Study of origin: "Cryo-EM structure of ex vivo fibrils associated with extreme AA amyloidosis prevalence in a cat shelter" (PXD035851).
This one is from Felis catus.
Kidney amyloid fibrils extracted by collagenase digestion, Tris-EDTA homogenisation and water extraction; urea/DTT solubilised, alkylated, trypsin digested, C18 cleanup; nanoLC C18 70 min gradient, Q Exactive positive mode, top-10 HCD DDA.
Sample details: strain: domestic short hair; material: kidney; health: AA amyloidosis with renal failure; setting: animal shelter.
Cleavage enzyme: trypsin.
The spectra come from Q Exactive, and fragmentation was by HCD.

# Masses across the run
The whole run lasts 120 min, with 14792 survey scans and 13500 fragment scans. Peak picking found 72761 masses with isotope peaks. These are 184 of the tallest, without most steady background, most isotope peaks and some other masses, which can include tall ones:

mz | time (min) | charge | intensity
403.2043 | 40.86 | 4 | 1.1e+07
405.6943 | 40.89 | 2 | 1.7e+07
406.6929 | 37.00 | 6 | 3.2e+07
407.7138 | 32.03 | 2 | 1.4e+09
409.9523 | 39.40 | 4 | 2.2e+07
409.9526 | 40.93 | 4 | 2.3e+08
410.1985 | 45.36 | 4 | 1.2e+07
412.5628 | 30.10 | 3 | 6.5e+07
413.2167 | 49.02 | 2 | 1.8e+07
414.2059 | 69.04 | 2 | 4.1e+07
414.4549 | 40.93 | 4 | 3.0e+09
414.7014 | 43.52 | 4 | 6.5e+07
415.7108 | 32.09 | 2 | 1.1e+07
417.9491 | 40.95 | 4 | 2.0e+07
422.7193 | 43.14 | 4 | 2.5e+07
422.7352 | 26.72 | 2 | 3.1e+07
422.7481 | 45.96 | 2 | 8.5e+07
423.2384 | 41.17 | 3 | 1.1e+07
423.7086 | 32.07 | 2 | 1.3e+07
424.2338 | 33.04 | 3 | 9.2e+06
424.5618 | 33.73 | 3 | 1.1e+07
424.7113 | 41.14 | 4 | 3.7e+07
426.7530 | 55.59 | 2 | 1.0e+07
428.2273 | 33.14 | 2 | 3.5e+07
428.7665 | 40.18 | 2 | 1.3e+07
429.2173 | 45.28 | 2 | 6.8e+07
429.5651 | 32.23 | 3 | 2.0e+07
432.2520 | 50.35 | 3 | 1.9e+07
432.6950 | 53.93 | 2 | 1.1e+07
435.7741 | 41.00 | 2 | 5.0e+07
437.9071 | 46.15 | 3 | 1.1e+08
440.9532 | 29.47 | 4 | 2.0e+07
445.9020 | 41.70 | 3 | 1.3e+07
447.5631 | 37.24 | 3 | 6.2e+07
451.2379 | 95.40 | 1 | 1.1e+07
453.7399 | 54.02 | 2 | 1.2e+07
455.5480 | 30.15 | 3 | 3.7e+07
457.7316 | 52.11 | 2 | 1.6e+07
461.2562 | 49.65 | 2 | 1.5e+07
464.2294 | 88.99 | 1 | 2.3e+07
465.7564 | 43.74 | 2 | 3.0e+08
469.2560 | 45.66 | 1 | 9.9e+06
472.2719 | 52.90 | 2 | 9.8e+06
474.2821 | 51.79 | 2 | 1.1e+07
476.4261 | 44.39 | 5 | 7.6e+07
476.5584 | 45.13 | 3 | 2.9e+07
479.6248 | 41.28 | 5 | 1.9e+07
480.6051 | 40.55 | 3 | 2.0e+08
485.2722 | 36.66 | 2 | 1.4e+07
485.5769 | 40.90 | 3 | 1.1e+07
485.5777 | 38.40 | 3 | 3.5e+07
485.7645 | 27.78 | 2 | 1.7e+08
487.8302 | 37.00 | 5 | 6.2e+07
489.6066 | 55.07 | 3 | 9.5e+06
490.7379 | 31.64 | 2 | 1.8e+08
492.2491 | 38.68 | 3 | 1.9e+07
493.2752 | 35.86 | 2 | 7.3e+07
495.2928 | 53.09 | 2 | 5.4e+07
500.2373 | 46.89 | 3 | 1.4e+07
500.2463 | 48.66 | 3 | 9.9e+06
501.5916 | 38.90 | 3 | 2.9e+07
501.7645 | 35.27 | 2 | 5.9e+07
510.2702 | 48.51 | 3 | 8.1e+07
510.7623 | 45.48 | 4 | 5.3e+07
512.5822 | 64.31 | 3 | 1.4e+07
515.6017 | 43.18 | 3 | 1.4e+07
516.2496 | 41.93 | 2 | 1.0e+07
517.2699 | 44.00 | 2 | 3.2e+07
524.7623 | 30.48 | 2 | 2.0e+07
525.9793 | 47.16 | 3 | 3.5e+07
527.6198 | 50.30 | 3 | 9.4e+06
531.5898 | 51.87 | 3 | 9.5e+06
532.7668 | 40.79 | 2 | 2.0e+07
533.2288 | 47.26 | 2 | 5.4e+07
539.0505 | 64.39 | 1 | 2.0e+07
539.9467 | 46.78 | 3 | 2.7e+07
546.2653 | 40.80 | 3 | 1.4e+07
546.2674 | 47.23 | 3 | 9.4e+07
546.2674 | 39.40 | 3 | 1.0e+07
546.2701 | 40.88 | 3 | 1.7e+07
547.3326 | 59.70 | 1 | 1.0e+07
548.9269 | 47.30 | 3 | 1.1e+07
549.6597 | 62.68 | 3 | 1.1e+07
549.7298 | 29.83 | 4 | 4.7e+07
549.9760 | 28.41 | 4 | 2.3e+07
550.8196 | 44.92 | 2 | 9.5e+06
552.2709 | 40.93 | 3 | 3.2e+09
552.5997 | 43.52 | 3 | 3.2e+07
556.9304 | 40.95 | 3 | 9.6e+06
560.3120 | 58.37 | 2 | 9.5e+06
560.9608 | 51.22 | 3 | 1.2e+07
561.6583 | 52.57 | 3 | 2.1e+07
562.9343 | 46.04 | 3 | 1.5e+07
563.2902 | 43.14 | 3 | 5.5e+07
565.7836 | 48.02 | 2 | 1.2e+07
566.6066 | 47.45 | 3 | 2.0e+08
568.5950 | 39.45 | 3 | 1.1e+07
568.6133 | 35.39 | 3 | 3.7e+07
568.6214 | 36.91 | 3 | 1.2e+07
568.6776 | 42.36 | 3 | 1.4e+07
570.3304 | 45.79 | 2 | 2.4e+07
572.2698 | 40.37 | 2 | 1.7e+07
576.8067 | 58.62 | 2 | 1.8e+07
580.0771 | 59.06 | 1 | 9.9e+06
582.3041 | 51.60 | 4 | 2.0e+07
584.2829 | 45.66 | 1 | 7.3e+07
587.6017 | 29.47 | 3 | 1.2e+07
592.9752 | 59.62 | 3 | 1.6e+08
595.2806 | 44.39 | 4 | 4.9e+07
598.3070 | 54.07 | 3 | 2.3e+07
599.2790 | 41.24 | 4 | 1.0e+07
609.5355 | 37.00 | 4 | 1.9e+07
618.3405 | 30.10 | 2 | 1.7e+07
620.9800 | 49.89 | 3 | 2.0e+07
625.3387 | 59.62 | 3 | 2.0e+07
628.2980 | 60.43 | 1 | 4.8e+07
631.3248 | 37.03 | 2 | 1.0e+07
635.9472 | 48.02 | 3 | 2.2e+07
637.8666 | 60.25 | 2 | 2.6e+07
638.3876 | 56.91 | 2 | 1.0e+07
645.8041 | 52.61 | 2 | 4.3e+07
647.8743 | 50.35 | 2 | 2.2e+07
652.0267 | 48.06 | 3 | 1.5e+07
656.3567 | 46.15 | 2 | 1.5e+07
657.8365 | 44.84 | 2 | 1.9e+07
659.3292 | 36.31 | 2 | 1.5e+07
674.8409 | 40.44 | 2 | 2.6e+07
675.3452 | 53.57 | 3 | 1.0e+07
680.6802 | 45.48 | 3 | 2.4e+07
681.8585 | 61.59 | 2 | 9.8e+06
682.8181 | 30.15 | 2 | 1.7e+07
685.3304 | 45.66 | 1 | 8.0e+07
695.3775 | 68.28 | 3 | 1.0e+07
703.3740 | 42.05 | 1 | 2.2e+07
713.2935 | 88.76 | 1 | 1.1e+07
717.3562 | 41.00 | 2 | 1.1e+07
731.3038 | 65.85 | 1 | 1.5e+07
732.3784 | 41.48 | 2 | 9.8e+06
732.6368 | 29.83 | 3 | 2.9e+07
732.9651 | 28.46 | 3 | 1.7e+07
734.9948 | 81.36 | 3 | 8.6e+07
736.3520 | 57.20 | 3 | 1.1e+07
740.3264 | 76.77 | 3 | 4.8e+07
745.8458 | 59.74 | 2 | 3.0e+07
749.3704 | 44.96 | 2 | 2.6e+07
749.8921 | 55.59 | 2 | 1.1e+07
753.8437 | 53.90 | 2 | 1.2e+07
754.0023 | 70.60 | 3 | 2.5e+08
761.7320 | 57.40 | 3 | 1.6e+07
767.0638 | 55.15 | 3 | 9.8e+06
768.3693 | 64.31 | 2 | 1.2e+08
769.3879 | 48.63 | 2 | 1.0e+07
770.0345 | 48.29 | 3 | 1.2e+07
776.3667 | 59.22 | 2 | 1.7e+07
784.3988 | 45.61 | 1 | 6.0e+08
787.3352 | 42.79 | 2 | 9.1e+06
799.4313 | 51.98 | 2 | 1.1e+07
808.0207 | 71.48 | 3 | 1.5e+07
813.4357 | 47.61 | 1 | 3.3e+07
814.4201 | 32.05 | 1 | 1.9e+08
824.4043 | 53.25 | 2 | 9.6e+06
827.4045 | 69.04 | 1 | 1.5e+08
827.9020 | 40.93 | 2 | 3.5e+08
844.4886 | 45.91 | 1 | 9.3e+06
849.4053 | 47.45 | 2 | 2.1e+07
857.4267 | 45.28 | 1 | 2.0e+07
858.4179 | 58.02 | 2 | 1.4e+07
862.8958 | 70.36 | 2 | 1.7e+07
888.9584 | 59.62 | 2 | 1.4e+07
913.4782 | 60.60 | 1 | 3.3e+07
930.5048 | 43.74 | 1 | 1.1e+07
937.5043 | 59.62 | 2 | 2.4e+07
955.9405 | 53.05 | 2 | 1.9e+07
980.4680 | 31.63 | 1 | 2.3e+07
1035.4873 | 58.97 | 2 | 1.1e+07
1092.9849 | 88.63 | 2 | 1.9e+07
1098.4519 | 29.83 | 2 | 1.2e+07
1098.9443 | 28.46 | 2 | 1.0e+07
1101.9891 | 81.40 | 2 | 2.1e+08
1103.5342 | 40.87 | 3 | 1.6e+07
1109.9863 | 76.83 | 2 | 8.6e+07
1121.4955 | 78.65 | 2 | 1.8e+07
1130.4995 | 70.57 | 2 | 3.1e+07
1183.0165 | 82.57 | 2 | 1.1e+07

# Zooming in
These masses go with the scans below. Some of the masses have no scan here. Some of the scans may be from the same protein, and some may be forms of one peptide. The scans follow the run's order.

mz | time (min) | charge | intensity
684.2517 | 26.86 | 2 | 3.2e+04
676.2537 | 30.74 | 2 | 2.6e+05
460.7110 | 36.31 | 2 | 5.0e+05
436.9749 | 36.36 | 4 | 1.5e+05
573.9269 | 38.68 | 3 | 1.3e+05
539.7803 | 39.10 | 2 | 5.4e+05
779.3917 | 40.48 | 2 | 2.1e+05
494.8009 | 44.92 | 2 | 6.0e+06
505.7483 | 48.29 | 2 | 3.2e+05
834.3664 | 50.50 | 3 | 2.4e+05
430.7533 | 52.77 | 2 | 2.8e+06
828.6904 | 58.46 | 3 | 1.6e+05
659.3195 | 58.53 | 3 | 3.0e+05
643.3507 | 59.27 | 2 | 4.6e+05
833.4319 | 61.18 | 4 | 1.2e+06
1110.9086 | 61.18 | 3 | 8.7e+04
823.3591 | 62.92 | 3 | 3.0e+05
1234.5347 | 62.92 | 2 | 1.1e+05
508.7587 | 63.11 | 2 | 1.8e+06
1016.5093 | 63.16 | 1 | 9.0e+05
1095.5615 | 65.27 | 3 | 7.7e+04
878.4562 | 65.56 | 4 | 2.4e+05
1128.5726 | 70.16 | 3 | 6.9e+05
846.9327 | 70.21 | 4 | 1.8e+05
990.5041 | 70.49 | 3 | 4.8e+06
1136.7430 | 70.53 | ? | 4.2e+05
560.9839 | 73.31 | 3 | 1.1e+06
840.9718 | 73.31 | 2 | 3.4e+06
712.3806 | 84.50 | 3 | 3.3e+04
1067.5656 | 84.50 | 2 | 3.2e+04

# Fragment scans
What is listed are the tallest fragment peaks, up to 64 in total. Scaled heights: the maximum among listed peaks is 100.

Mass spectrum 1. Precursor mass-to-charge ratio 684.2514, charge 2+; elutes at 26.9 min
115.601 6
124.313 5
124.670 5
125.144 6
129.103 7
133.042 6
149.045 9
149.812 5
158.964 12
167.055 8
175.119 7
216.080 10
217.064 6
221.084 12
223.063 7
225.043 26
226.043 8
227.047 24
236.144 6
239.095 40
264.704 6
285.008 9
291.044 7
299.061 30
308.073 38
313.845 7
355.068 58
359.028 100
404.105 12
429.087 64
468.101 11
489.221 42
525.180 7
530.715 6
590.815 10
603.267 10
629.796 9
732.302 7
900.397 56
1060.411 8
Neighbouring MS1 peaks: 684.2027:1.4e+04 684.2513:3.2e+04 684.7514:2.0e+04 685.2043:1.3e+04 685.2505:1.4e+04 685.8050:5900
Assignment: C(cam)M(ox)C(cam)PAENPGC(cam)R, probability 0.99
Source protein: EGF-like domain-containing protein (FBLN5, A0ABI7XU86)
Ion assignments: a1 133.042, y1 175.119, b2 308.073, b3-CH4SO 404.105, b3 468.101, y4 489.221, y9 2+ 530.715, y5 603.267, y6 732.302, y8 900.397, y9 1060.411

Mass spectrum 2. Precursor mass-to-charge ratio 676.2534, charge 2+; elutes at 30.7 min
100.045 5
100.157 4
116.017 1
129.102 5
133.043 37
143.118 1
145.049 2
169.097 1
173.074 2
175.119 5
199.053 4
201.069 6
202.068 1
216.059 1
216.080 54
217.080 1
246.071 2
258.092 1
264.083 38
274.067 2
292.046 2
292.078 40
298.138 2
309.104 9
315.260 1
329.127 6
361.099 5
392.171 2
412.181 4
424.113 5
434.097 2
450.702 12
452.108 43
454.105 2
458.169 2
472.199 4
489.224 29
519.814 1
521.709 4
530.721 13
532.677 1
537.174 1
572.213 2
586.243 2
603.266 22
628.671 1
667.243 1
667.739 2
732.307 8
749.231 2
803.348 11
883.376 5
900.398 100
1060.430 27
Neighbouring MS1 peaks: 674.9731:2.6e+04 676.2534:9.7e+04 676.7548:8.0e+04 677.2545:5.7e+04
Against scan 1, this peptide measures about 16.00 Da lighter. Recurring here: that scan's y1, y4, y5, y6, y8, y9 and y9 2+. Shifted by that mass: that scan's b2 to 292.078, b3 to 452.108.
Assignment: C(cam)MC(cam)PAENPGC(cam)R, probability 0.99
Source protein: EGF-like domain-containing protein (FBLN5, A0ABI7XU86)
Ion assignments: a1 133.043, PA internal 169.097, y1 175.119, C(cam)P internal 258.092, a2 264.083, b2-H2O 274.067, b2 292.078, PAE internal 298.138, C(cam)PA internal 329.127, y3 392.171, PAEN internal 412.181, a3 424.113, b3-H2O 434.097, y8 2+ 450.702, b3 452.108, C(cam)PAE internal 458.169, y4-NH3 472.199, y4 489.224, y9-H2O 2+ 521.709, y9 2+ 530.721, y5-NH3 586.243, y5 603.266, prec-H2O 2+ 667.243, prec-NH3 2+ 667.739, y6 732.307, y7 803.348, y8-NH3 883.376, y8 900.398, y9 1060.430

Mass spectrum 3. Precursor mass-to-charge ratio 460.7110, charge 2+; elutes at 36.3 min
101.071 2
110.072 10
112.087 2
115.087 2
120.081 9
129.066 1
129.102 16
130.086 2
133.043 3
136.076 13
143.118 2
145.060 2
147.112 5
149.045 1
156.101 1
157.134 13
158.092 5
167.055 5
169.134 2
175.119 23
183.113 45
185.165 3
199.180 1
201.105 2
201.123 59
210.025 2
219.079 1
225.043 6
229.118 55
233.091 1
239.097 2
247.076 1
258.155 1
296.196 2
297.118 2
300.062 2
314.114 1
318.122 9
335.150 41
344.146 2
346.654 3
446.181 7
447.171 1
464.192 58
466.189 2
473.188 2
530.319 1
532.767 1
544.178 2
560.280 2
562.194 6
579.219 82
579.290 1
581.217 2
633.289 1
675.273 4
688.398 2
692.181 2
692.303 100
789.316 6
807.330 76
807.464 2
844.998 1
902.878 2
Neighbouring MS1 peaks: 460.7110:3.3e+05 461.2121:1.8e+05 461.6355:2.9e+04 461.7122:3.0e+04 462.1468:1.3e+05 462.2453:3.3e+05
Assignment: LDIDEC(cam)R, probability 0.99
Source protein: EGF-like domain-containing protein (FBLN5, A0ABI7XU86)
Ion assignments: imm R-NH3 112.087, imm C(cam) 133.043, y1-NH3 158.092, y1 175.119, a2 201.123, b2 229.118, y2-NH3 318.122, y2 335.150, DID internal 344.146, y5 2+ 346.654, y3-H2O 446.181, y3 464.192, DIDE internal 473.188, y4-NH3 562.194, y4 579.219, y5-NH3 675.273, y5 692.303, y6-H2O 789.316, y6 807.330

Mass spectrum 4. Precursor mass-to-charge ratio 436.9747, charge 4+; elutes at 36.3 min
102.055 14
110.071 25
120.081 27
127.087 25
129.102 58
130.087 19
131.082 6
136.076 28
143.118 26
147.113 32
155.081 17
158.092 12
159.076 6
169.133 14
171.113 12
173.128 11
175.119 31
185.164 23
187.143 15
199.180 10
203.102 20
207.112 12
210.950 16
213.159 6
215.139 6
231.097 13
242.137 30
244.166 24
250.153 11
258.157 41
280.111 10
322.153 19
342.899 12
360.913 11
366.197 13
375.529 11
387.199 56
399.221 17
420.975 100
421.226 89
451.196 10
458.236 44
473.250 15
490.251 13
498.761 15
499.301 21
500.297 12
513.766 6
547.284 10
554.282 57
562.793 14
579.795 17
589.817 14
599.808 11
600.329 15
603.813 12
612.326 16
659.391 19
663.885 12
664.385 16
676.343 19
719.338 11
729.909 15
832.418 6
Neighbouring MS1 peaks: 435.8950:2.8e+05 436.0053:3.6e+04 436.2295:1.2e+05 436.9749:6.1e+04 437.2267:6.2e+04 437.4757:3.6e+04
Assignment: unidentified

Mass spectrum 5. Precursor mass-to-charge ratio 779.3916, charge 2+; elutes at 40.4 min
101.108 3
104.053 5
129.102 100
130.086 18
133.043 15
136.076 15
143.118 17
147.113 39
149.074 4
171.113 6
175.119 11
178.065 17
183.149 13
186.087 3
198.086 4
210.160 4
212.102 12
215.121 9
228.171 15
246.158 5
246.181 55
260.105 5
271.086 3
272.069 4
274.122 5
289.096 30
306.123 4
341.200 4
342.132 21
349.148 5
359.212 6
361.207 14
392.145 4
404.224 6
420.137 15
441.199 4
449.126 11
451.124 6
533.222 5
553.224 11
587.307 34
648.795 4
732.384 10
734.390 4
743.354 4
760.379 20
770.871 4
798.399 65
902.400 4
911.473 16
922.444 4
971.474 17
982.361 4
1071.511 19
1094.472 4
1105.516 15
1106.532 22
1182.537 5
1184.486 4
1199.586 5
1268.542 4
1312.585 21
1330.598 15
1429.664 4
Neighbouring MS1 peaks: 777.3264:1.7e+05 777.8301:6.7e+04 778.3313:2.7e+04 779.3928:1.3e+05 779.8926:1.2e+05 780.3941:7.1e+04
Assignment: no confident match

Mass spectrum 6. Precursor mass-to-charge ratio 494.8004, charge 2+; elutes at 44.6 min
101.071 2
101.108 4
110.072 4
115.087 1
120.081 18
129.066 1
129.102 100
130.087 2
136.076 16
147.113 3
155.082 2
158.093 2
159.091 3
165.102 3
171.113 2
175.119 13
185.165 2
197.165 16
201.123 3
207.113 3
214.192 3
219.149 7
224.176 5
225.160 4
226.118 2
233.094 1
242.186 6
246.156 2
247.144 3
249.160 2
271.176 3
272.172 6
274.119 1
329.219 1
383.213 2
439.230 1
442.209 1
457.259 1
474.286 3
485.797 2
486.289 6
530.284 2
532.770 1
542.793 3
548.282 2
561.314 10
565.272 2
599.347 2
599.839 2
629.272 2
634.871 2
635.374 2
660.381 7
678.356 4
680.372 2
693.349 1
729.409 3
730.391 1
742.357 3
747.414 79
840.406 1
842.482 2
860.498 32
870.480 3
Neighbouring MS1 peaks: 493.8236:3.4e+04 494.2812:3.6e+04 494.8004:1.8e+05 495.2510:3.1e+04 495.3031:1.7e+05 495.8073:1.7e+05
Assignment: KISVSWLR, probability 0.99
Source protein: Ig-like domain-containing protein (A0ABI7Y275)
Ion assignments: a1 101.108, y1-NH3 158.093, imm W 159.091, y1 175.119, IS internal 201.123, a2 214.192, b2-H2O 224.176, b2-NH3 225.160, b2 242.186, b5-H2O 2+ 249.160, y2-NH3 271.176, SW internal 274.119, b3 329.219, y3-NH3 457.259, y3 474.286, prec-H2O 2+ 485.797, prec-NH3 2+ 486.289, y4 561.314, y5 660.381, y6-H2O 729.409, y6-NH3 730.391, y6 747.414, y7-H2O 842.482, y7 860.498

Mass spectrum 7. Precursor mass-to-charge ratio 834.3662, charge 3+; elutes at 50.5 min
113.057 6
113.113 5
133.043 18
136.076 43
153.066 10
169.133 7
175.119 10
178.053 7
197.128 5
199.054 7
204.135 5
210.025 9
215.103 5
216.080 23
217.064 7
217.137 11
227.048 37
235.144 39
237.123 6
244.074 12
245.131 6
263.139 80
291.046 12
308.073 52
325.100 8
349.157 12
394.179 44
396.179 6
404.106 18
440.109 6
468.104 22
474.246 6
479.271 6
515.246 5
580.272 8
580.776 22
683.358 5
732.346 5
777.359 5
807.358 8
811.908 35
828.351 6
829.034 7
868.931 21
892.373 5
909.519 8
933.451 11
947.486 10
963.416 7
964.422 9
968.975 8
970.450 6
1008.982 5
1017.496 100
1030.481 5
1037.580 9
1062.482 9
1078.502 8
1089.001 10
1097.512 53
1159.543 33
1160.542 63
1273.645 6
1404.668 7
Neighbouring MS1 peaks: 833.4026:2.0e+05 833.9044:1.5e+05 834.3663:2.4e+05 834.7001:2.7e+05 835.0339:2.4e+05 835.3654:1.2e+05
Compared with scan 1, this peptide measures about 1133.59 Da heavier. The peaks in common include scan 1's b2, b3 and y1. Shifted by that mass, divided by the ion's charge: that scan's y9 2+ to 1097.512 (y18 2+ here).
Assignment: C(cam)M(ox)C(cam)PAENPGC(cam)RDQPFTILYR, probability 0.90
Source protein: EGF-like domain-containing protein (FBLN5, A0ABI7XU86)
Ion assignments: a1 133.043, imm Y 136.076, y1 175.119, b2-CH4SO 244.074, b2 308.073, b3-CH4SO 404.106, a3 440.109, b3 468.104, y13 2+ 811.908, y14 2+ 868.931, y7 909.519, y15 2+ 933.451, y16 2+ 968.975, y17-NH3 2+ 1008.982, y17 2+ 1017.496, y8 1037.580, y18-NH3 2+ 1089.001, y18 2+ 1097.512
Probable co-eluting peptide: YVMLPVADQENC(cam)VK/2 at m/z 833.40, with b2 263.139, b3 394.179, y6 777.359, y8 963.416, y9 1062.482, y10 1159.543

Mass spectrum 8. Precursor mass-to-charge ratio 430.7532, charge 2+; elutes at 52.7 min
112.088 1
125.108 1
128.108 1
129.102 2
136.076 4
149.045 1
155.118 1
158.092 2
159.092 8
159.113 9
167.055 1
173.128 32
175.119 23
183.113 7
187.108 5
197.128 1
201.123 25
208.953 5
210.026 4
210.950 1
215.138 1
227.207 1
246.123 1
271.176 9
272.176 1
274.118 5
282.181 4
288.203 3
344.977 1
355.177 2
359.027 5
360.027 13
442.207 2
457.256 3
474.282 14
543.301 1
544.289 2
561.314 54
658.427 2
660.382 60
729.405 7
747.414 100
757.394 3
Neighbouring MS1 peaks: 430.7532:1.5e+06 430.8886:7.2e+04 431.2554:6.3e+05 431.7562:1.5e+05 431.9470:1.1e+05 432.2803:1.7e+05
Compared with scan 6, the neutral mass is about 128.09 Da lighter. Recurring here: that scan's y1, y3, y4, y5 and y6. Moved by the same mass: that scan's b3 to 201.123 (b2 here).
Assignment: ISVSWLR, probability 0.99
Source protein: Ig-like domain-containing protein (A0ABI7Y275)
Ion assignments: imm R-NH3 112.088, y1-NH3 158.092, imm W 159.092, SV-CO internal 159.113, a2 173.128, y1 175.119, b2-H2O 183.113, SV internal 187.108, b2 201.123, SW-CO internal 246.123, y2-NH3 271.176, SW internal 274.118, b3-H2O 282.181, y2 288.203, y3-NH3 457.256, y3 474.282, y4-H2O 543.301, y4-NH3 544.289, y4 561.314, y5 660.382, y6-H2O 729.405, y6 747.414

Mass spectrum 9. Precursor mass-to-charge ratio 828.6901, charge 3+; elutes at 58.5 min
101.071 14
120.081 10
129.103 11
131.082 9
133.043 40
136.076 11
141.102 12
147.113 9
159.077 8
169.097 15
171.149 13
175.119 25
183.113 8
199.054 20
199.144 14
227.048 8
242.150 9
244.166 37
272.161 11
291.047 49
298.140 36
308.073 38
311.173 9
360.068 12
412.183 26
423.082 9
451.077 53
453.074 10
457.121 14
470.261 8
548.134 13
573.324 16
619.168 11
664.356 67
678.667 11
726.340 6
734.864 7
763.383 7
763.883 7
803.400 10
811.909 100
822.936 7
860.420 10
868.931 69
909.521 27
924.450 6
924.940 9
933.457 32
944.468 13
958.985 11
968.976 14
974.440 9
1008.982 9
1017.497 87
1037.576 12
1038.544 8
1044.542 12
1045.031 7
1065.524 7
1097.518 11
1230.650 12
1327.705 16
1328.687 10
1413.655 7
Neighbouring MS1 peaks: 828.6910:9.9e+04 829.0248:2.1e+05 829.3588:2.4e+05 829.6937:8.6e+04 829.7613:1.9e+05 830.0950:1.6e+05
Compared with scan 7, this peptide measures about 17.03 Da lighter. Recurring here: scan 7's y7, y8, y13 2+, y14 2+, y15 2+, y16 2+, y17 2+ and y18 2+. Shifted by that mass: that scan's b2 to 291.047, b3 to 451.077.
Assignment: C(pyrocam)M(ox)C(cam)PAENPGC(cam)RDQPFTILYR, probability 0.90
Source protein: EGF-like domain-containing protein (FBLN5, A0ABI7XU86)
Ion assignments: imm Q 101.071, imm F 120.081, imm C(cam) 133.043, imm Y 136.076, PA-CO internal 141.102, PA internal 169.097, y1 175.119, b2-CH4SO 227.048, b2 291.047, PAE internal 298.140, M(ox)C(cam) internal 308.073, PAEN internal 412.183, a3 423.082, b3 451.077, b4 548.134, b5 619.168, y17 3+ 678.667, y12 2+ 763.383, y12 2+ isotope 763.883, y13-NH3 2+ 803.400, y13 2+ 811.909, y14-NH3 2+ 860.420, y14 2+ 868.931, y7 909.521, y15-H2O 2+ 924.450, y15-NH3 2+ 924.940, y15 2+ 933.457, y16 2+ 968.976, y17-NH3 2+ 1008.982, y17 2+ 1017.497, y8 1037.576, y18 2+ 1097.518

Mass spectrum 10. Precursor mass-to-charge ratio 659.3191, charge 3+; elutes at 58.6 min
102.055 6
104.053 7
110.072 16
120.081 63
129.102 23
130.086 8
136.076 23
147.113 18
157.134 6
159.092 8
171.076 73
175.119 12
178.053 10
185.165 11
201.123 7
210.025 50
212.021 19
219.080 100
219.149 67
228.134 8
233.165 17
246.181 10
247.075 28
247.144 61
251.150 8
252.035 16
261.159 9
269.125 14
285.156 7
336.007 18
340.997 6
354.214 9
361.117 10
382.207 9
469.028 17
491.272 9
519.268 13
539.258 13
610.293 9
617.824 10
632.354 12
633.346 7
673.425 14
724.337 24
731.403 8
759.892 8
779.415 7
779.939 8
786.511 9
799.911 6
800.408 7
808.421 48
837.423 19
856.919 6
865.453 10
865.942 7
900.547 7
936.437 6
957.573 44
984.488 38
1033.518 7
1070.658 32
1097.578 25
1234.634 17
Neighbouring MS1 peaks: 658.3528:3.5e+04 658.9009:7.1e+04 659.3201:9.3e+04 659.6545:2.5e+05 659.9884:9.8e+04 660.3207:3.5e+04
Assignment: DMNPGNLHLFINAYNSR, probability 0.99
Source protein: N-myc downstream-regulated gene 1 protein (NDRG1, A0ABI7WCY6)
Ion assignments: imm M 104.053, imm H 110.072, imm F 120.081, imm Y 136.076, y1 175.119, a2 219.080, NL internal 228.134, LF-CO internal 233.165, b2 247.075, LH internal 251.150, LF internal 261.159, NPG internal 269.125, GNL internal 285.156, b3 361.117, PGNL internal 382.207, PGNLH internal 519.268, y4 539.258, y5 610.293, y10 2+ 617.824, PGNLHL internal 632.354, y6 724.337, y13 2+ 759.892, y14-NH3 2+ 799.911, y14-NH3 2+ isotope 800.408, y14 2+ 808.421, y7 837.423, y8 984.488, y9 1097.578, y10 1234.634

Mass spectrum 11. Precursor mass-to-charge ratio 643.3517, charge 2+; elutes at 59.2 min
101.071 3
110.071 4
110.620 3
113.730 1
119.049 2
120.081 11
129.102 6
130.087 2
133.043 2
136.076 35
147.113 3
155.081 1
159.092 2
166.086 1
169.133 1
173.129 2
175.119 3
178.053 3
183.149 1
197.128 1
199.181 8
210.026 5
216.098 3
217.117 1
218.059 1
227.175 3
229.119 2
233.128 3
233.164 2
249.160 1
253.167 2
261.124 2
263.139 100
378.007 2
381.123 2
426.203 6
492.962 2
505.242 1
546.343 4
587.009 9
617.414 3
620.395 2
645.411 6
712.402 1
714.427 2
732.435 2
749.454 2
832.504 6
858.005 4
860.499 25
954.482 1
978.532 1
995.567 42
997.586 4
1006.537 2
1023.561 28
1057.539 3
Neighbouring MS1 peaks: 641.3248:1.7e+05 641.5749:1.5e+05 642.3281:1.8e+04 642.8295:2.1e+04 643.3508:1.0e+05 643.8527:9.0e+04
Assignment: LRIYVSQYPF, probability 0.99
Source protein: EGF-like domain-containing protein (FBLN5, A0ABI7XU86)
Ion assignments: imm Q 101.071, imm F 120.081, imm Y 136.076, y1 166.086, SQ internal 216.098, YP-CO internal 233.128, b2-NH3 253.167, YP internal 261.124, y2 263.139, y3 426.203, b4 546.343, a5 617.414, b5 645.411, b6-H2O 714.427, b6 732.435, a7 832.504, b7 860.499, a8 995.567, b8-NH3 1006.537, b8 1023.561

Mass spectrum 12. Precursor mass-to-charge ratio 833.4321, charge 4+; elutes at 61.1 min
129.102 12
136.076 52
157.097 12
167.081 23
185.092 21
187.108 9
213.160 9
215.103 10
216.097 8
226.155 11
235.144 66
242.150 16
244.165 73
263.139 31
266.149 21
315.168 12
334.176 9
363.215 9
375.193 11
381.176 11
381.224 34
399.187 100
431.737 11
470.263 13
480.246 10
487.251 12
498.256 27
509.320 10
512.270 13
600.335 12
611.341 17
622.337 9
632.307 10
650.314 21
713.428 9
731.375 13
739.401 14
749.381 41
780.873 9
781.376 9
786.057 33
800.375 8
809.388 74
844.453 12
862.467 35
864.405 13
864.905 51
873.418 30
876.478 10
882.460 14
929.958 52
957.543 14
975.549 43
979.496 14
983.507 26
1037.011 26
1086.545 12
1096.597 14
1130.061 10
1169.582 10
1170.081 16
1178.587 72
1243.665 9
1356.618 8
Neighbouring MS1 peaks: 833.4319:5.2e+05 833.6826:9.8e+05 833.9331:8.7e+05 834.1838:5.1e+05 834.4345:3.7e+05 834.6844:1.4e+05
Assignment: YVATSQVLLPSVDVLQGSDDFLTC(cam)NVKHPK, probability 0.99
Source protein: Ig-like domain-containing protein (A0ABI7Y275)
Ion assignments: y1-H2O 129.102, imm Y 136.076, PS-CO internal 157.097, PS-H2O internal 167.081, PS internal 185.092, SV internal 187.108, VL internal 213.160, VD internal 215.103, SQ internal 216.097, y2-H2O 226.155, a2 235.144, LQ internal 242.150, y2 244.165, b2 263.139, SQV internal 315.168, b3 334.176, y3-H2O 363.215, y3 381.224, PSVD internal 399.187, PSVDV internal 498.256, y4 509.320, PSVDVL internal 611.341, y10 2+ 622.337, b6-H2O 632.307, b6 650.314, b7-H2O 731.375, b7 749.381, y13 2+ 780.873, y13 2+ isotope 781.376, y21 3+ 786.057, y14-H2O 2+ 800.375, y14 2+ 809.388, b8-H2O 844.453, b8 862.467, y15-H2O 2+ 864.405, y15-NH3 2+ 864.905, y15 2+ 873.418, y7 882.460, y16 2+ 929.958, b9-H2O 957.543, b9 975.549, y17 2+ 979.496, y8 983.507, y18 2+ 1037.011, y19 2+ 1086.545, y9 1096.597, y20 2+ 1130.061, y21-H2O 2+ 1169.582, y21-NH3 2+ 1170.081, y21 2+ 1178.587, y10 1243.665

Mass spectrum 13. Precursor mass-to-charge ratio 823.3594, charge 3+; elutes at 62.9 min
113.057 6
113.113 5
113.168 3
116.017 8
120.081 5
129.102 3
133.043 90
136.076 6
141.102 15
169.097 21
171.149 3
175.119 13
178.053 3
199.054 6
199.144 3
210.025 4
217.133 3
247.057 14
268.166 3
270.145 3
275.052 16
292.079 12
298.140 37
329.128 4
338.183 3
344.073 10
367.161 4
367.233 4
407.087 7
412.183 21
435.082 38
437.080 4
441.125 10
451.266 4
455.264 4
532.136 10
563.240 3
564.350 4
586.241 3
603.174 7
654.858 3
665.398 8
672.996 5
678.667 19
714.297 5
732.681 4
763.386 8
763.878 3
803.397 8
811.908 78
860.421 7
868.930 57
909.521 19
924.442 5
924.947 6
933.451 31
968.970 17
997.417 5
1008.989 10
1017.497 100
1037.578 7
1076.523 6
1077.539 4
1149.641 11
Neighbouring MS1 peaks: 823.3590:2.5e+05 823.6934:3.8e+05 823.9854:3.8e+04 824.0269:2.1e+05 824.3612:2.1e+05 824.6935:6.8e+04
Relative to scan 9, this peptide measures about 15.99 Da lighter. The peaks in common include that scan's y8, y12 2+, y13 2+, y14 2+, y15 2+, y16 2+, y17 2+ and y17 3+. Shifted by that mass: scan 9's b2 to 275.052, b3 to 435.082, b4 to 532.136, b5 to 603.174.
Assignment: C(pyrocam)MC(cam)PAENPGC(cam)RDQPFTILYR, probability 0.75
Source protein: EGF-like domain-containing protein (FBLN5, A0ABI7XU86), if the peptide is right
Ion assignments: a1 116.017, imm F 120.081, imm C(cam) 133.043, imm Y 136.076, PA-CO internal 141.102, PA internal 169.097, y1 175.119, a2 247.057, b2 275.052, MC(cam) internal 292.079, PAE internal 298.140, C(cam)PA internal 329.128, y2 338.183, a3 407.087, PAEN internal 412.183, b3 435.082, y3 451.266, y7 2+ 455.264, b4 532.136, y4 564.350, PGC(cam)RD internal 586.241, b5 603.174, y10 2+ 654.858, y5 665.398, y17 3+ 678.667, PGC(cam)RDQ internal 714.297, y12 2+ 763.386, y13-NH3 2+ 803.397, y13 2+ 811.908, y14-NH3 2+ 860.421, y14 2+ 868.930, y7 909.521, y15-H2O 2+ 924.442, y15-NH3 2+ 924.947, y15 2+ 933.451, y16 2+ 968.970, y17-NH3 2+ 1008.989, y17 2+ 1017.497, y8 1037.578

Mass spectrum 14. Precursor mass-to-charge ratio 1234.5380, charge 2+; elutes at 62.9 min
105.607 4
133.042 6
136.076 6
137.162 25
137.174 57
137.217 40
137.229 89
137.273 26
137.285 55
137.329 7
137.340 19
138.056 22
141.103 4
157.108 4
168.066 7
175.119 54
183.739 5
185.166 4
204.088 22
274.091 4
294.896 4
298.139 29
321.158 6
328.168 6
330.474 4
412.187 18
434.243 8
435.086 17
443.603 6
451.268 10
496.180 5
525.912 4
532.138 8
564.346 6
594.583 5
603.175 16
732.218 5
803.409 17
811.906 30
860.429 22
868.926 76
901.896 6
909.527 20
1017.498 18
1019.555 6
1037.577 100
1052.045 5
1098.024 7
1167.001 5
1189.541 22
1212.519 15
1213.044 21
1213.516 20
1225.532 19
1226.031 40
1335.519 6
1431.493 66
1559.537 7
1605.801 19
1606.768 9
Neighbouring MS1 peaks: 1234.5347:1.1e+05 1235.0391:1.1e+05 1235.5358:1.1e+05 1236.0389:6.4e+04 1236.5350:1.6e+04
Against scan 9, the neutral mass is about 15.99 Da lighter. Recurring here: that scan's y1, y7, y8, y13 2+, y14 2+ and y17 2+. Shifted by that mass: scan 9's b3 to 435.086, b4 to 532.138, b5 to 603.175.
Assignment: C(pyrocam)MC(cam)PAENPGC(cam)RDQPFTILYR, probability 0.75
Source protein: EGF-like domain-containing protein (FBLN5, A0ABI7XU86), if the peptide is right
Ion assignments: imm C(cam) 133.042, imm Y 136.076, y1-H2O 157.108, y1 175.119, PAE internal 298.139, y2-NH3 321.158, y3-NH3 434.243, b3 435.086, y3 451.268, b4 532.138, y4 564.346, b5 603.175, b6 732.218, y13-NH3 2+ 803.409, y13 2+ 811.906, y14-NH3 2+ 860.429, y14 2+ 868.926, y7 909.527, y17 2+ 1017.498, y8-H2O 1019.555, y8 1037.577, prec-H2O 2+ 1225.532, prec-NH3 2+ 1226.031, b12 1431.493, b13 1559.537, y13-NH3 1605.801

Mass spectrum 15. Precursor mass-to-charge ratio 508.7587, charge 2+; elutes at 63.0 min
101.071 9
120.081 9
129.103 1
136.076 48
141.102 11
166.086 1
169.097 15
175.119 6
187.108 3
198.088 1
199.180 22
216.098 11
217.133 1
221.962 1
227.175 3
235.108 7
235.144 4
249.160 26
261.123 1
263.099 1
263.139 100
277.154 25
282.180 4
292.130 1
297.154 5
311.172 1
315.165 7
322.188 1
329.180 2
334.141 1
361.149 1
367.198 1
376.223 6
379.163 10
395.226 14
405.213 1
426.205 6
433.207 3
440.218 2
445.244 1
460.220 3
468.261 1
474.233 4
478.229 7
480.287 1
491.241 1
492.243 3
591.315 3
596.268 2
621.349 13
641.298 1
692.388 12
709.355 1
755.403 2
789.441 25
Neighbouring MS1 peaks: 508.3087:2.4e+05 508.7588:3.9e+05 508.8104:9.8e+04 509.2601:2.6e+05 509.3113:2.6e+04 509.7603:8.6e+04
Relative to scan 11, this peptide measures about 269.19 Da lighter. The peaks in common include scan 11's y1, y2 and y3. Moved by the same mass: that scan's b4 to 277.154 (b2 here), b5 to 376.223 (b3 here), b7 to 591.315 (b5 here).
Assignment: IYVSQYPF, probability 0.98
Source protein: EGF-like domain-containing protein (FBLN5, A0ABI7XU86)
Ion assignments: imm Q 101.071, imm F 120.081, imm Y 136.076, y1 166.086, VS-H2O internal 169.097, VS internal 187.108, SQ-H2O internal 198.088, SQ internal 216.098, a2 249.160, YP internal 261.123, y2 263.139, b2 277.154, QY internal 292.130, VSQ-H2O internal 297.154, VSQ internal 315.165, SQY-H2O internal 361.149, b3 376.223, SQY internal 379.163, y3 426.205, b4-H2O 445.244, YVSQ internal 478.229, b5 591.315, y5 641.298

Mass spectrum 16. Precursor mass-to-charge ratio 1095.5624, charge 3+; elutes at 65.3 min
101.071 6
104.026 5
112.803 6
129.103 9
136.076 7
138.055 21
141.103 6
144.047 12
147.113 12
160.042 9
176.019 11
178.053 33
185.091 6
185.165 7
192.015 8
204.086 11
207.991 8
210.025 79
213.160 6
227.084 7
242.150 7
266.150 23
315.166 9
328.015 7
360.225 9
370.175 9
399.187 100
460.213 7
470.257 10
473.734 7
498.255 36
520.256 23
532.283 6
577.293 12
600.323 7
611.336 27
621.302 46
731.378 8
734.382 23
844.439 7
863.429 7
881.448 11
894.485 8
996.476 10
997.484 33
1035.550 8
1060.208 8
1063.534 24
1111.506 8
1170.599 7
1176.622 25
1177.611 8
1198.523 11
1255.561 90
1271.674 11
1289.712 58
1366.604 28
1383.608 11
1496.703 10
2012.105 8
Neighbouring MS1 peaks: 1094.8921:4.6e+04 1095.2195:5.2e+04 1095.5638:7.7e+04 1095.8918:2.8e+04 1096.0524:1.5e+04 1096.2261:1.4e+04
Assignment: EGKYVATSQVLLPSVDVLQGSDDFLTC(cam)NVK isolated at M+2, probability 0.99
Source protein: Ig-like domain-containing protein (A0ABI7Y275)
Ion assignments: imm Q 101.071, y1-H2O 129.103, imm Y 136.076, y1 147.113, PS internal 185.091, VL-CO internal 185.165, VL internal 213.160, LQ internal 242.150, b3 315.166, y3 360.225, PSVD internal 399.187, b4-H2O 460.213, b9-H2O 2+ 473.734, PSVDV internal 498.255, y4 520.256, b10 2+ 532.283, b5 577.293, PSVDVL internal 611.336, y5 621.302, b7-H2O 731.378, y6 734.382, b16 2+ 844.439, y7-H2O 863.429, y7 881.448, y8 996.476, y18 2+ 997.484, a10 1035.550, b10 1063.534, y9 1111.506, b11 1176.622, y10 1198.523, y11 1255.561, b12-H2O 1271.674, b12 1289.712, y12-NH3 1366.604, y12 1383.608, y13 1496.703

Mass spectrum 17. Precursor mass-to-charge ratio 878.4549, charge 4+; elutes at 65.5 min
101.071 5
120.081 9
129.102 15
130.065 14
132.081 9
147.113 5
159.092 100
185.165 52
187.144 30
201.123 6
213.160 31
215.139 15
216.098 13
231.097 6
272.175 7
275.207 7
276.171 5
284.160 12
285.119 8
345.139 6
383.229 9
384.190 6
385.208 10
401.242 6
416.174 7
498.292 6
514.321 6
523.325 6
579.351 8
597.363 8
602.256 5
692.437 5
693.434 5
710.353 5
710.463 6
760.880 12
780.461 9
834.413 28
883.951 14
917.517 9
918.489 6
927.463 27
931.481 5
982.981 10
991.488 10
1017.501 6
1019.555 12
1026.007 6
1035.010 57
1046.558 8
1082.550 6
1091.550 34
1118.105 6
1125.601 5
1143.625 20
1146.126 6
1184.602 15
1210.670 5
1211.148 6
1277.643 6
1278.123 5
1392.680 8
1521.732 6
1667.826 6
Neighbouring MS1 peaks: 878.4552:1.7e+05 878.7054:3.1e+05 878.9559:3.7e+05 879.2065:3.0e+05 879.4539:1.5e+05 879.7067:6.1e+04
Assignment: VLSTLTITENAWLSQSVFTC(cam)NVEHSGLTFKK, probability 0.99
Source protein: Ig-like domain-containing protein (A0ABI7Y275)
Ion assignments: imm Q 101.071, imm F 120.081, y1-H2O 129.102, y1 147.113, imm W 159.092, a2 185.165, TL-CO internal 187.144, LS internal 201.123, b2 213.160, TL internal 215.139, SQ internal 216.098, TE internal 231.097, y2 275.207, FK internal 276.171, TEN internal 345.139, b4-H2O 383.229, b4 401.242, TENA internal 416.174, b5 514.321, y4 523.325, b6-H2O 597.363, y6 693.434, y12 2+ 710.353, y13 2+ 760.880, y7 780.461, y14 2+ 834.413, y15 2+ 883.951, y8 917.517, y16 2+ 927.463, y17-NH3 2+ 982.981, y17 2+ 991.488, y18-H2O 2+ 1026.007, y18 2+ 1035.010, y9 1046.558, y19-H2O 2+ 1082.550, y19 2+ 1091.550, b11-H2O 1125.601, b11 1143.625, y20 2+ 1184.602, y14 1667.826

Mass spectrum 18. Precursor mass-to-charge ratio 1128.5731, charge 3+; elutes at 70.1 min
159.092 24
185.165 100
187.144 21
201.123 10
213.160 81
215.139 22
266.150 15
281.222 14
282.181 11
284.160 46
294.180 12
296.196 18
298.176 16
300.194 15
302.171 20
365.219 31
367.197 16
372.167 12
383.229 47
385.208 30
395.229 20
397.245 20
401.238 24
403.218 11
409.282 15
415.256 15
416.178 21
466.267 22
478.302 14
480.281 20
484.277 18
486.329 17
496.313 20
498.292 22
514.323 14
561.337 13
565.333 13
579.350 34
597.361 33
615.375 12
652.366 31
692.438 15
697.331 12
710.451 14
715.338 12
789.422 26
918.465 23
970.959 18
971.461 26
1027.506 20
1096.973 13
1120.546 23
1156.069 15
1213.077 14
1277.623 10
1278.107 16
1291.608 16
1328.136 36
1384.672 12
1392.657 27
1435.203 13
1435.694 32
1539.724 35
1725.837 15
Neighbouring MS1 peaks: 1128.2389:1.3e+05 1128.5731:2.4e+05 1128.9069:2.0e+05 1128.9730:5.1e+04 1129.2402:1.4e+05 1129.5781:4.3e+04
Assignment: VLSTLTITENAWLSQSVFTC(cam)NVEHSGLTFK isolated at M+1, probability 0.99
Source protein: Ig-like domain-containing protein (A0ABI7Y275)
Ion assignments: imm W 159.092, a2 185.165, TL-CO internal 187.144, LS internal 201.123, b2 213.160, TL internal 215.139, b3-H2O 282.181, LST-H2O internal 284.160, y2 294.180, b3 300.194, LST internal 302.171, NAW internal 372.167, b4-H2O 383.229, y3 395.229, b4 401.238, STLT internal 403.218, LSTL internal 415.256, TENA internal 416.178, a5 486.329, b5-H2O 496.313, b5 514.323, y5 565.333, b6-H2O 597.361, b6 615.375, y6 652.366, b7-H2O 710.451, y7 789.422, y8 918.465, y17 2+ 970.959, y17 2+ isotope 971.461, y18 2+ 1027.506, y19 2+ 1120.546, y20 2+ 1156.069, y21 2+ 1213.077, y22 2+ 1277.623, y11 1291.608, y23 2+ 1328.136, y24 2+ 1384.672, y12 1392.657, y25 2+ 1435.203, y25 2+ isotope 1435.694, y13 1539.724, y15 1725.837

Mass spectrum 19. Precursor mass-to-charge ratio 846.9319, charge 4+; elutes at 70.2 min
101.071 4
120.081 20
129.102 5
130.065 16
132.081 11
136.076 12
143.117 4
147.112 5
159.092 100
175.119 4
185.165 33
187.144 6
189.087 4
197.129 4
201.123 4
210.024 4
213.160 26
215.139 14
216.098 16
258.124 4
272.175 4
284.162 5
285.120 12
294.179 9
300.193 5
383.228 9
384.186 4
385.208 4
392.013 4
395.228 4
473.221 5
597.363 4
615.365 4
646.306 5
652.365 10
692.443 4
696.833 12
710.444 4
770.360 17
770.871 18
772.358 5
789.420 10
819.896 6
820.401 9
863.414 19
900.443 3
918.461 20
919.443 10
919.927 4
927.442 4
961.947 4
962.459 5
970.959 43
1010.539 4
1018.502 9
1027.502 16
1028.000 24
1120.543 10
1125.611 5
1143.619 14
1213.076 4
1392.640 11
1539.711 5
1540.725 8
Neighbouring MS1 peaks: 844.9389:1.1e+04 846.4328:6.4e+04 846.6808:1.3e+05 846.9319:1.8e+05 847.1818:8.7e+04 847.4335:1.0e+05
Assignment: VLSTLTITENAWLSQSVFTC(cam)NVEHSGLTFK isolated at M+2, probability 0.99
Source protein: Ig-like domain-containing protein (A0ABI7Y275)
Ion assignments: imm Q 101.071, imm F 120.081, y1-H2O 129.102, y1 147.112, imm W 159.092, a2 185.165, TL-CO internal 187.144, ST internal 189.087, TL-H2O internal 197.129, LS internal 201.123, b2 213.160, TL internal 215.139, SQ internal 216.098, AW internal 258.124, y2 294.179, b3 300.193, b4-H2O 383.228, y3 395.228, b6-H2O 597.363, b6 615.365, y11 2+ 646.306, y6 652.365, y12 2+ 696.833, b7-H2O 710.444, y13 2+ 770.360, y7 789.420, y14 2+ 819.896, y14 2+ isotope 820.401, y15 2+ 863.414, y8-H2O 900.443, y8 918.461, y16 2+ 927.442, y17-H2O 2+ 961.947, y17-NH3 2+ 962.459, y17 2+ 970.959, y18-H2O 2+ 1018.502, y18 2+ 1027.502, y18 2+ isotope 1028.000, y19 2+ 1120.543, b11-H2O 1125.611, b11 1143.619, y21 2+ 1213.076, y12 1392.640, y13 1539.711, y13 isotope 1540.725

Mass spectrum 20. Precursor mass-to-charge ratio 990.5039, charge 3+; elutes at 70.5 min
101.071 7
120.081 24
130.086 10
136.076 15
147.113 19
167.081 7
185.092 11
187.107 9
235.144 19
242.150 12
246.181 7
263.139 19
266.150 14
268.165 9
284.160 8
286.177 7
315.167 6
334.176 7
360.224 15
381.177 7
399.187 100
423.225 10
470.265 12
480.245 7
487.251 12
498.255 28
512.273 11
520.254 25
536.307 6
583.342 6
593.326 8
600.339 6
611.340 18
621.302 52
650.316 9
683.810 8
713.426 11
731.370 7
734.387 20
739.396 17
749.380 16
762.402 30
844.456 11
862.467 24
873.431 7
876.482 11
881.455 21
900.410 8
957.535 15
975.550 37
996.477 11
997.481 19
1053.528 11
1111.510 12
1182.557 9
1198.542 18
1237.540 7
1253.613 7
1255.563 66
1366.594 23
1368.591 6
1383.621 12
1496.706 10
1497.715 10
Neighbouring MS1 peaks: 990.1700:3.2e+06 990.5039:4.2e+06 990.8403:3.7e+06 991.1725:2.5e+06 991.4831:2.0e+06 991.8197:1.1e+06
Assignment: YVATSQVLLPSVDVLQGSDDFLTC(cam)NVK isolated at M+1, probability 0.99
Source protein: Ig-like domain-containing protein (A0ABI7Y275)
Ion assignments: imm Q 101.071, imm F 120.081, y1-NH3 130.086, imm Y 136.076, y1 147.113, PS-H2O internal 167.081, PS internal 185.092, SV internal 187.107, a2 235.144, LQ internal 242.150, y2 246.181, b2 263.139, PSV-H2O internal 266.150, PSV internal 284.160, SQV internal 315.167, b3 334.176, y3 360.224, PSVD internal 399.187, PSVDV internal 498.255, y4 520.254, PSVDVL internal 611.340, y5 621.302, b6 650.316, b7-H2O 731.370, y6 734.387, b7 749.380, b8-H2O 844.456, b8 862.467, y7 881.455, b9-H2O 957.535, b9 975.550, y8 996.477, y18 2+ 997.481, y9 1111.510, y10 1198.542, y11 1255.563, y12-NH3 1366.594, y12 1383.621, y13 1496.706, y13 isotope 1497.715

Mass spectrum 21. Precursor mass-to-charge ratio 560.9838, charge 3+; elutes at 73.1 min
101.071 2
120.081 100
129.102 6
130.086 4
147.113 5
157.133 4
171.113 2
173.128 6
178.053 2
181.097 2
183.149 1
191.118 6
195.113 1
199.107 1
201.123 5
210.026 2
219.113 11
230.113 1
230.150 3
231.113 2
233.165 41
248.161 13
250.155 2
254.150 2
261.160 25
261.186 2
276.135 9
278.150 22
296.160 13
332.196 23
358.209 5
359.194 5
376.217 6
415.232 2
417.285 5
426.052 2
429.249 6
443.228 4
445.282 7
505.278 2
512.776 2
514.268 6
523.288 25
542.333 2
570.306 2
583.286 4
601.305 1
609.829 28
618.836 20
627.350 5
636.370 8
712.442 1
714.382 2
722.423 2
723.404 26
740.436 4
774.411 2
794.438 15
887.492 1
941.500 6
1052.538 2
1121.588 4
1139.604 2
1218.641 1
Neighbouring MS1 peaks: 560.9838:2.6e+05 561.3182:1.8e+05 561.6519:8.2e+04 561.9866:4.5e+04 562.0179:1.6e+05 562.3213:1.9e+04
Assignment: IFAIPPTFASIFQTK, probability 0.99
Source protein: Ig-like domain-containing protein (A0ABI7Y275)
Ion assignments: imm Q 101.071, imm F 120.081, y1-H2O 129.102, y1-NH3 130.086, y1 147.113, PT-CO internal 171.113, SI-CO internal 173.128, PT-H2O internal 181.097, FA-CO internal 191.118, PP internal 195.113, PT internal 199.107, SI internal 201.123, FA internal 219.113, QT internal 230.113, y2-H2O 230.150, a2 233.165, y2 248.161, b2 261.160, FQ internal 276.135, PPT-H2O internal 278.150, PPT internal 296.160, b3 332.196, y3-H2O 358.209, y3-NH3 359.194, y3 376.217, a4 417.285, FAIP internal 429.249, PPTF internal 443.228, b4 445.282, y4-H2O 505.278, y9-H2O 2+ 512.776, PPTFA internal 514.268, y4 523.288, b5 542.333, y10 2+ 570.306, y11-H2O 2+ 609.829, y11 2+ 618.836, y5 636.370, a7 712.442, b7-H2O 722.423, y6 723.404, b7 740.436, y7 794.438, b8 887.492, y8 941.500, y10-H2O 1121.588, y10 1139.604, y11-H2O 1218.641

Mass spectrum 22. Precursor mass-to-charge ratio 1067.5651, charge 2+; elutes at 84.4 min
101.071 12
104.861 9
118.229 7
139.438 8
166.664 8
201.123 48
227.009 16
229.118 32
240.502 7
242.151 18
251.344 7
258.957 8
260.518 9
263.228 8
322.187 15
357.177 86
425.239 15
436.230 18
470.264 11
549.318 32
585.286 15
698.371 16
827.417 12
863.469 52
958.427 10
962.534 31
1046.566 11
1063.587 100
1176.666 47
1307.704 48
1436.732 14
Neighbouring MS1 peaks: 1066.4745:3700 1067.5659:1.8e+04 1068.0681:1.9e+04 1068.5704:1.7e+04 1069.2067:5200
Assignment: DIQLDLEMITVNTVINFR, probability 0.99
Source protein: EGF-like domain-containing protein (FBLN5, A0ABI7XU86)
Ion assignments: imm Q 101.071, a2 201.123, b2 229.118, IQ internal 242.151, y2 322.187, b3 357.177, y3 436.230, b4 470.264, y4 549.318, b5 585.286, b6 698.371, b7 827.417, y7 863.469, y8 962.534, y9-NH3 1046.566, y9 1063.587, y10 1176.666, y11 1307.704, y12 1436.732

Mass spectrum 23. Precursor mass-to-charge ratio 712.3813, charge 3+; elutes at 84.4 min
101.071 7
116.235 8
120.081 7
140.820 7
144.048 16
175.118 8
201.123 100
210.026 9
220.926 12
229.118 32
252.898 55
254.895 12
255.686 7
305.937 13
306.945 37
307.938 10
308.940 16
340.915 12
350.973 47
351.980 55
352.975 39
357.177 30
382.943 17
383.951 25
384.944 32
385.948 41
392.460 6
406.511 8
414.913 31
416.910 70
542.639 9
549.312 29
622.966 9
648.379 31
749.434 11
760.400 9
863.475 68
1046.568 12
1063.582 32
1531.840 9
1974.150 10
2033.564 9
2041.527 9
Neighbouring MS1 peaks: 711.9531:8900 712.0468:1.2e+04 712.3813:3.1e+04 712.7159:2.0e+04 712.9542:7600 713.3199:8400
Assignment: DIQLDLEMITVNTVINFR isolated at M+1, probability 0.90
Source protein: EGF-like domain-containing protein (FBLN5, A0ABI7XU86)
Ion assignments: imm Q 101.071, imm F 120.081, y1 175.118, a2 201.123, b2 229.118, b3 357.177, y4 549.312, y5 648.379, y6 749.434, y7 863.475, y9-NH3 1046.568, y9 1063.582, y13-H2O 1531.840

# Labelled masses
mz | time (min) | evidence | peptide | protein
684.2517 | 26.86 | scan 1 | C(cam)M(ox)C(cam)PAENPGC(cam)R | FBLN5
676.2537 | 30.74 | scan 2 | C(cam)MC(cam)PAENPGC(cam)R | FBLN5
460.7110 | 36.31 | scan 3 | LDIDEC(cam)R | FBLN5
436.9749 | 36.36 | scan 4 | unlabelled | -
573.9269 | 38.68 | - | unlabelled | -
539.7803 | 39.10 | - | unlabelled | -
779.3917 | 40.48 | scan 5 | unlabelled | -
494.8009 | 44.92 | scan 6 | KISVSWLR | Ig-like domain-containing protein (A0ABI7Y275)
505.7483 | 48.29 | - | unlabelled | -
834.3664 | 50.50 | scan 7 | C(cam)M(ox)C(cam)PAENPGC(cam)RDQPFTILYR | FBLN5
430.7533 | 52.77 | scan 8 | ISVSWLR | Ig-like domain-containing protein (A0ABI7Y275)
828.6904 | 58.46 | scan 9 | C(pyrocam)M(ox)C(cam)PAENPGC(cam)RDQPFTILYR | FBLN5
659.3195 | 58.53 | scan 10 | DMNPGNLHLFINAYNSR | NDRG1
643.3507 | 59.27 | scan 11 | LRIYVSQYPF | FBLN5
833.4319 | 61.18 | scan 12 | YVATSQVLLPSVDVLQGSDDFLTC(cam)NVKHPK | Ig-like domain-containing protein (A0ABI7Y275)
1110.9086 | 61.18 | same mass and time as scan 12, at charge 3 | YVATSQVLLPSVDVLQGSDDFLTC(cam)NVKHPK | Ig-like domain-containing protein (A0ABI7Y275)
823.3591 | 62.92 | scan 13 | C(pyrocam)MC(cam)PAENPGC(cam)RDQPFTILYR (uncertain) | FBLN5, if the peptide is right
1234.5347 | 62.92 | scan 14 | C(pyrocam)MC(cam)PAENPGC(cam)RDQPFTILYR (uncertain) | FBLN5, if the peptide is right
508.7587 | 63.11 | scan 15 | IYVSQYPF | FBLN5
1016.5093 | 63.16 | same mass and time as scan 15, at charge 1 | IYVSQYPF | FBLN5
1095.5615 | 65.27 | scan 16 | EGKYVATSQVLLPSVDVLQGSDDFLTC(cam)NVK isolated at M+2 | Ig-like domain-containing protein (A0ABI7Y275)
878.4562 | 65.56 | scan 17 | VLSTLTITENAWLSQSVFTC(cam)NVEHSGLTFKK | Ig-like domain-containing protein (A0ABI7Y275)
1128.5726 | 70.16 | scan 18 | VLSTLTITENAWLSQSVFTC(cam)NVEHSGLTFK isolated at M+1 | Ig-like domain-containing protein (A0ABI7Y275)
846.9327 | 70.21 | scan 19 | VLSTLTITENAWLSQSVFTC(cam)NVEHSGLTFK isolated at M+2 | Ig-like domain-containing protein (A0ABI7Y275)
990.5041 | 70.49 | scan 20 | YVATSQVLLPSVDVLQGSDDFLTC(cam)NVK isolated at M+1 | Ig-like domain-containing protein (A0ABI7Y275)
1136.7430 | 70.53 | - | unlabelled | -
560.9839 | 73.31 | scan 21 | IFAIPPTFASIFQTK | Ig-like domain-containing protein (A0ABI7Y275)
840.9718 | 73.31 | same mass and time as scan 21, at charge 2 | IFAIPPTFASIFQTK | Ig-like domain-containing protein (A0ABI7Y275)
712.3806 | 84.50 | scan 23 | DIQLDLEMITVNTVINFR isolated at M+1 | FBLN5
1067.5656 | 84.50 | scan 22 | DIQLDLEMITVNTVINFR | FBLN5

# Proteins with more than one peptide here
- Scans 1, 2, 3, 7, 9, 11, 15, 22 and 23: 6 peptides of EGF-like domain-containing protein (FBLN5, A0ABI7XU86). These scans cover residues 210-216, 375-394, 458-475 and 482-491 of its 491 residues. Scans 13 and 14 may belong here too.
- Scans 6, 8, 12, 16, 17, 18, 19, 20 and 21: 8 peptides of Ig-like domain-containing protein (A0ABI7Y275). These scans cover residues 39-71, 121-128, 156-186 and 202-216 of its 256 residues.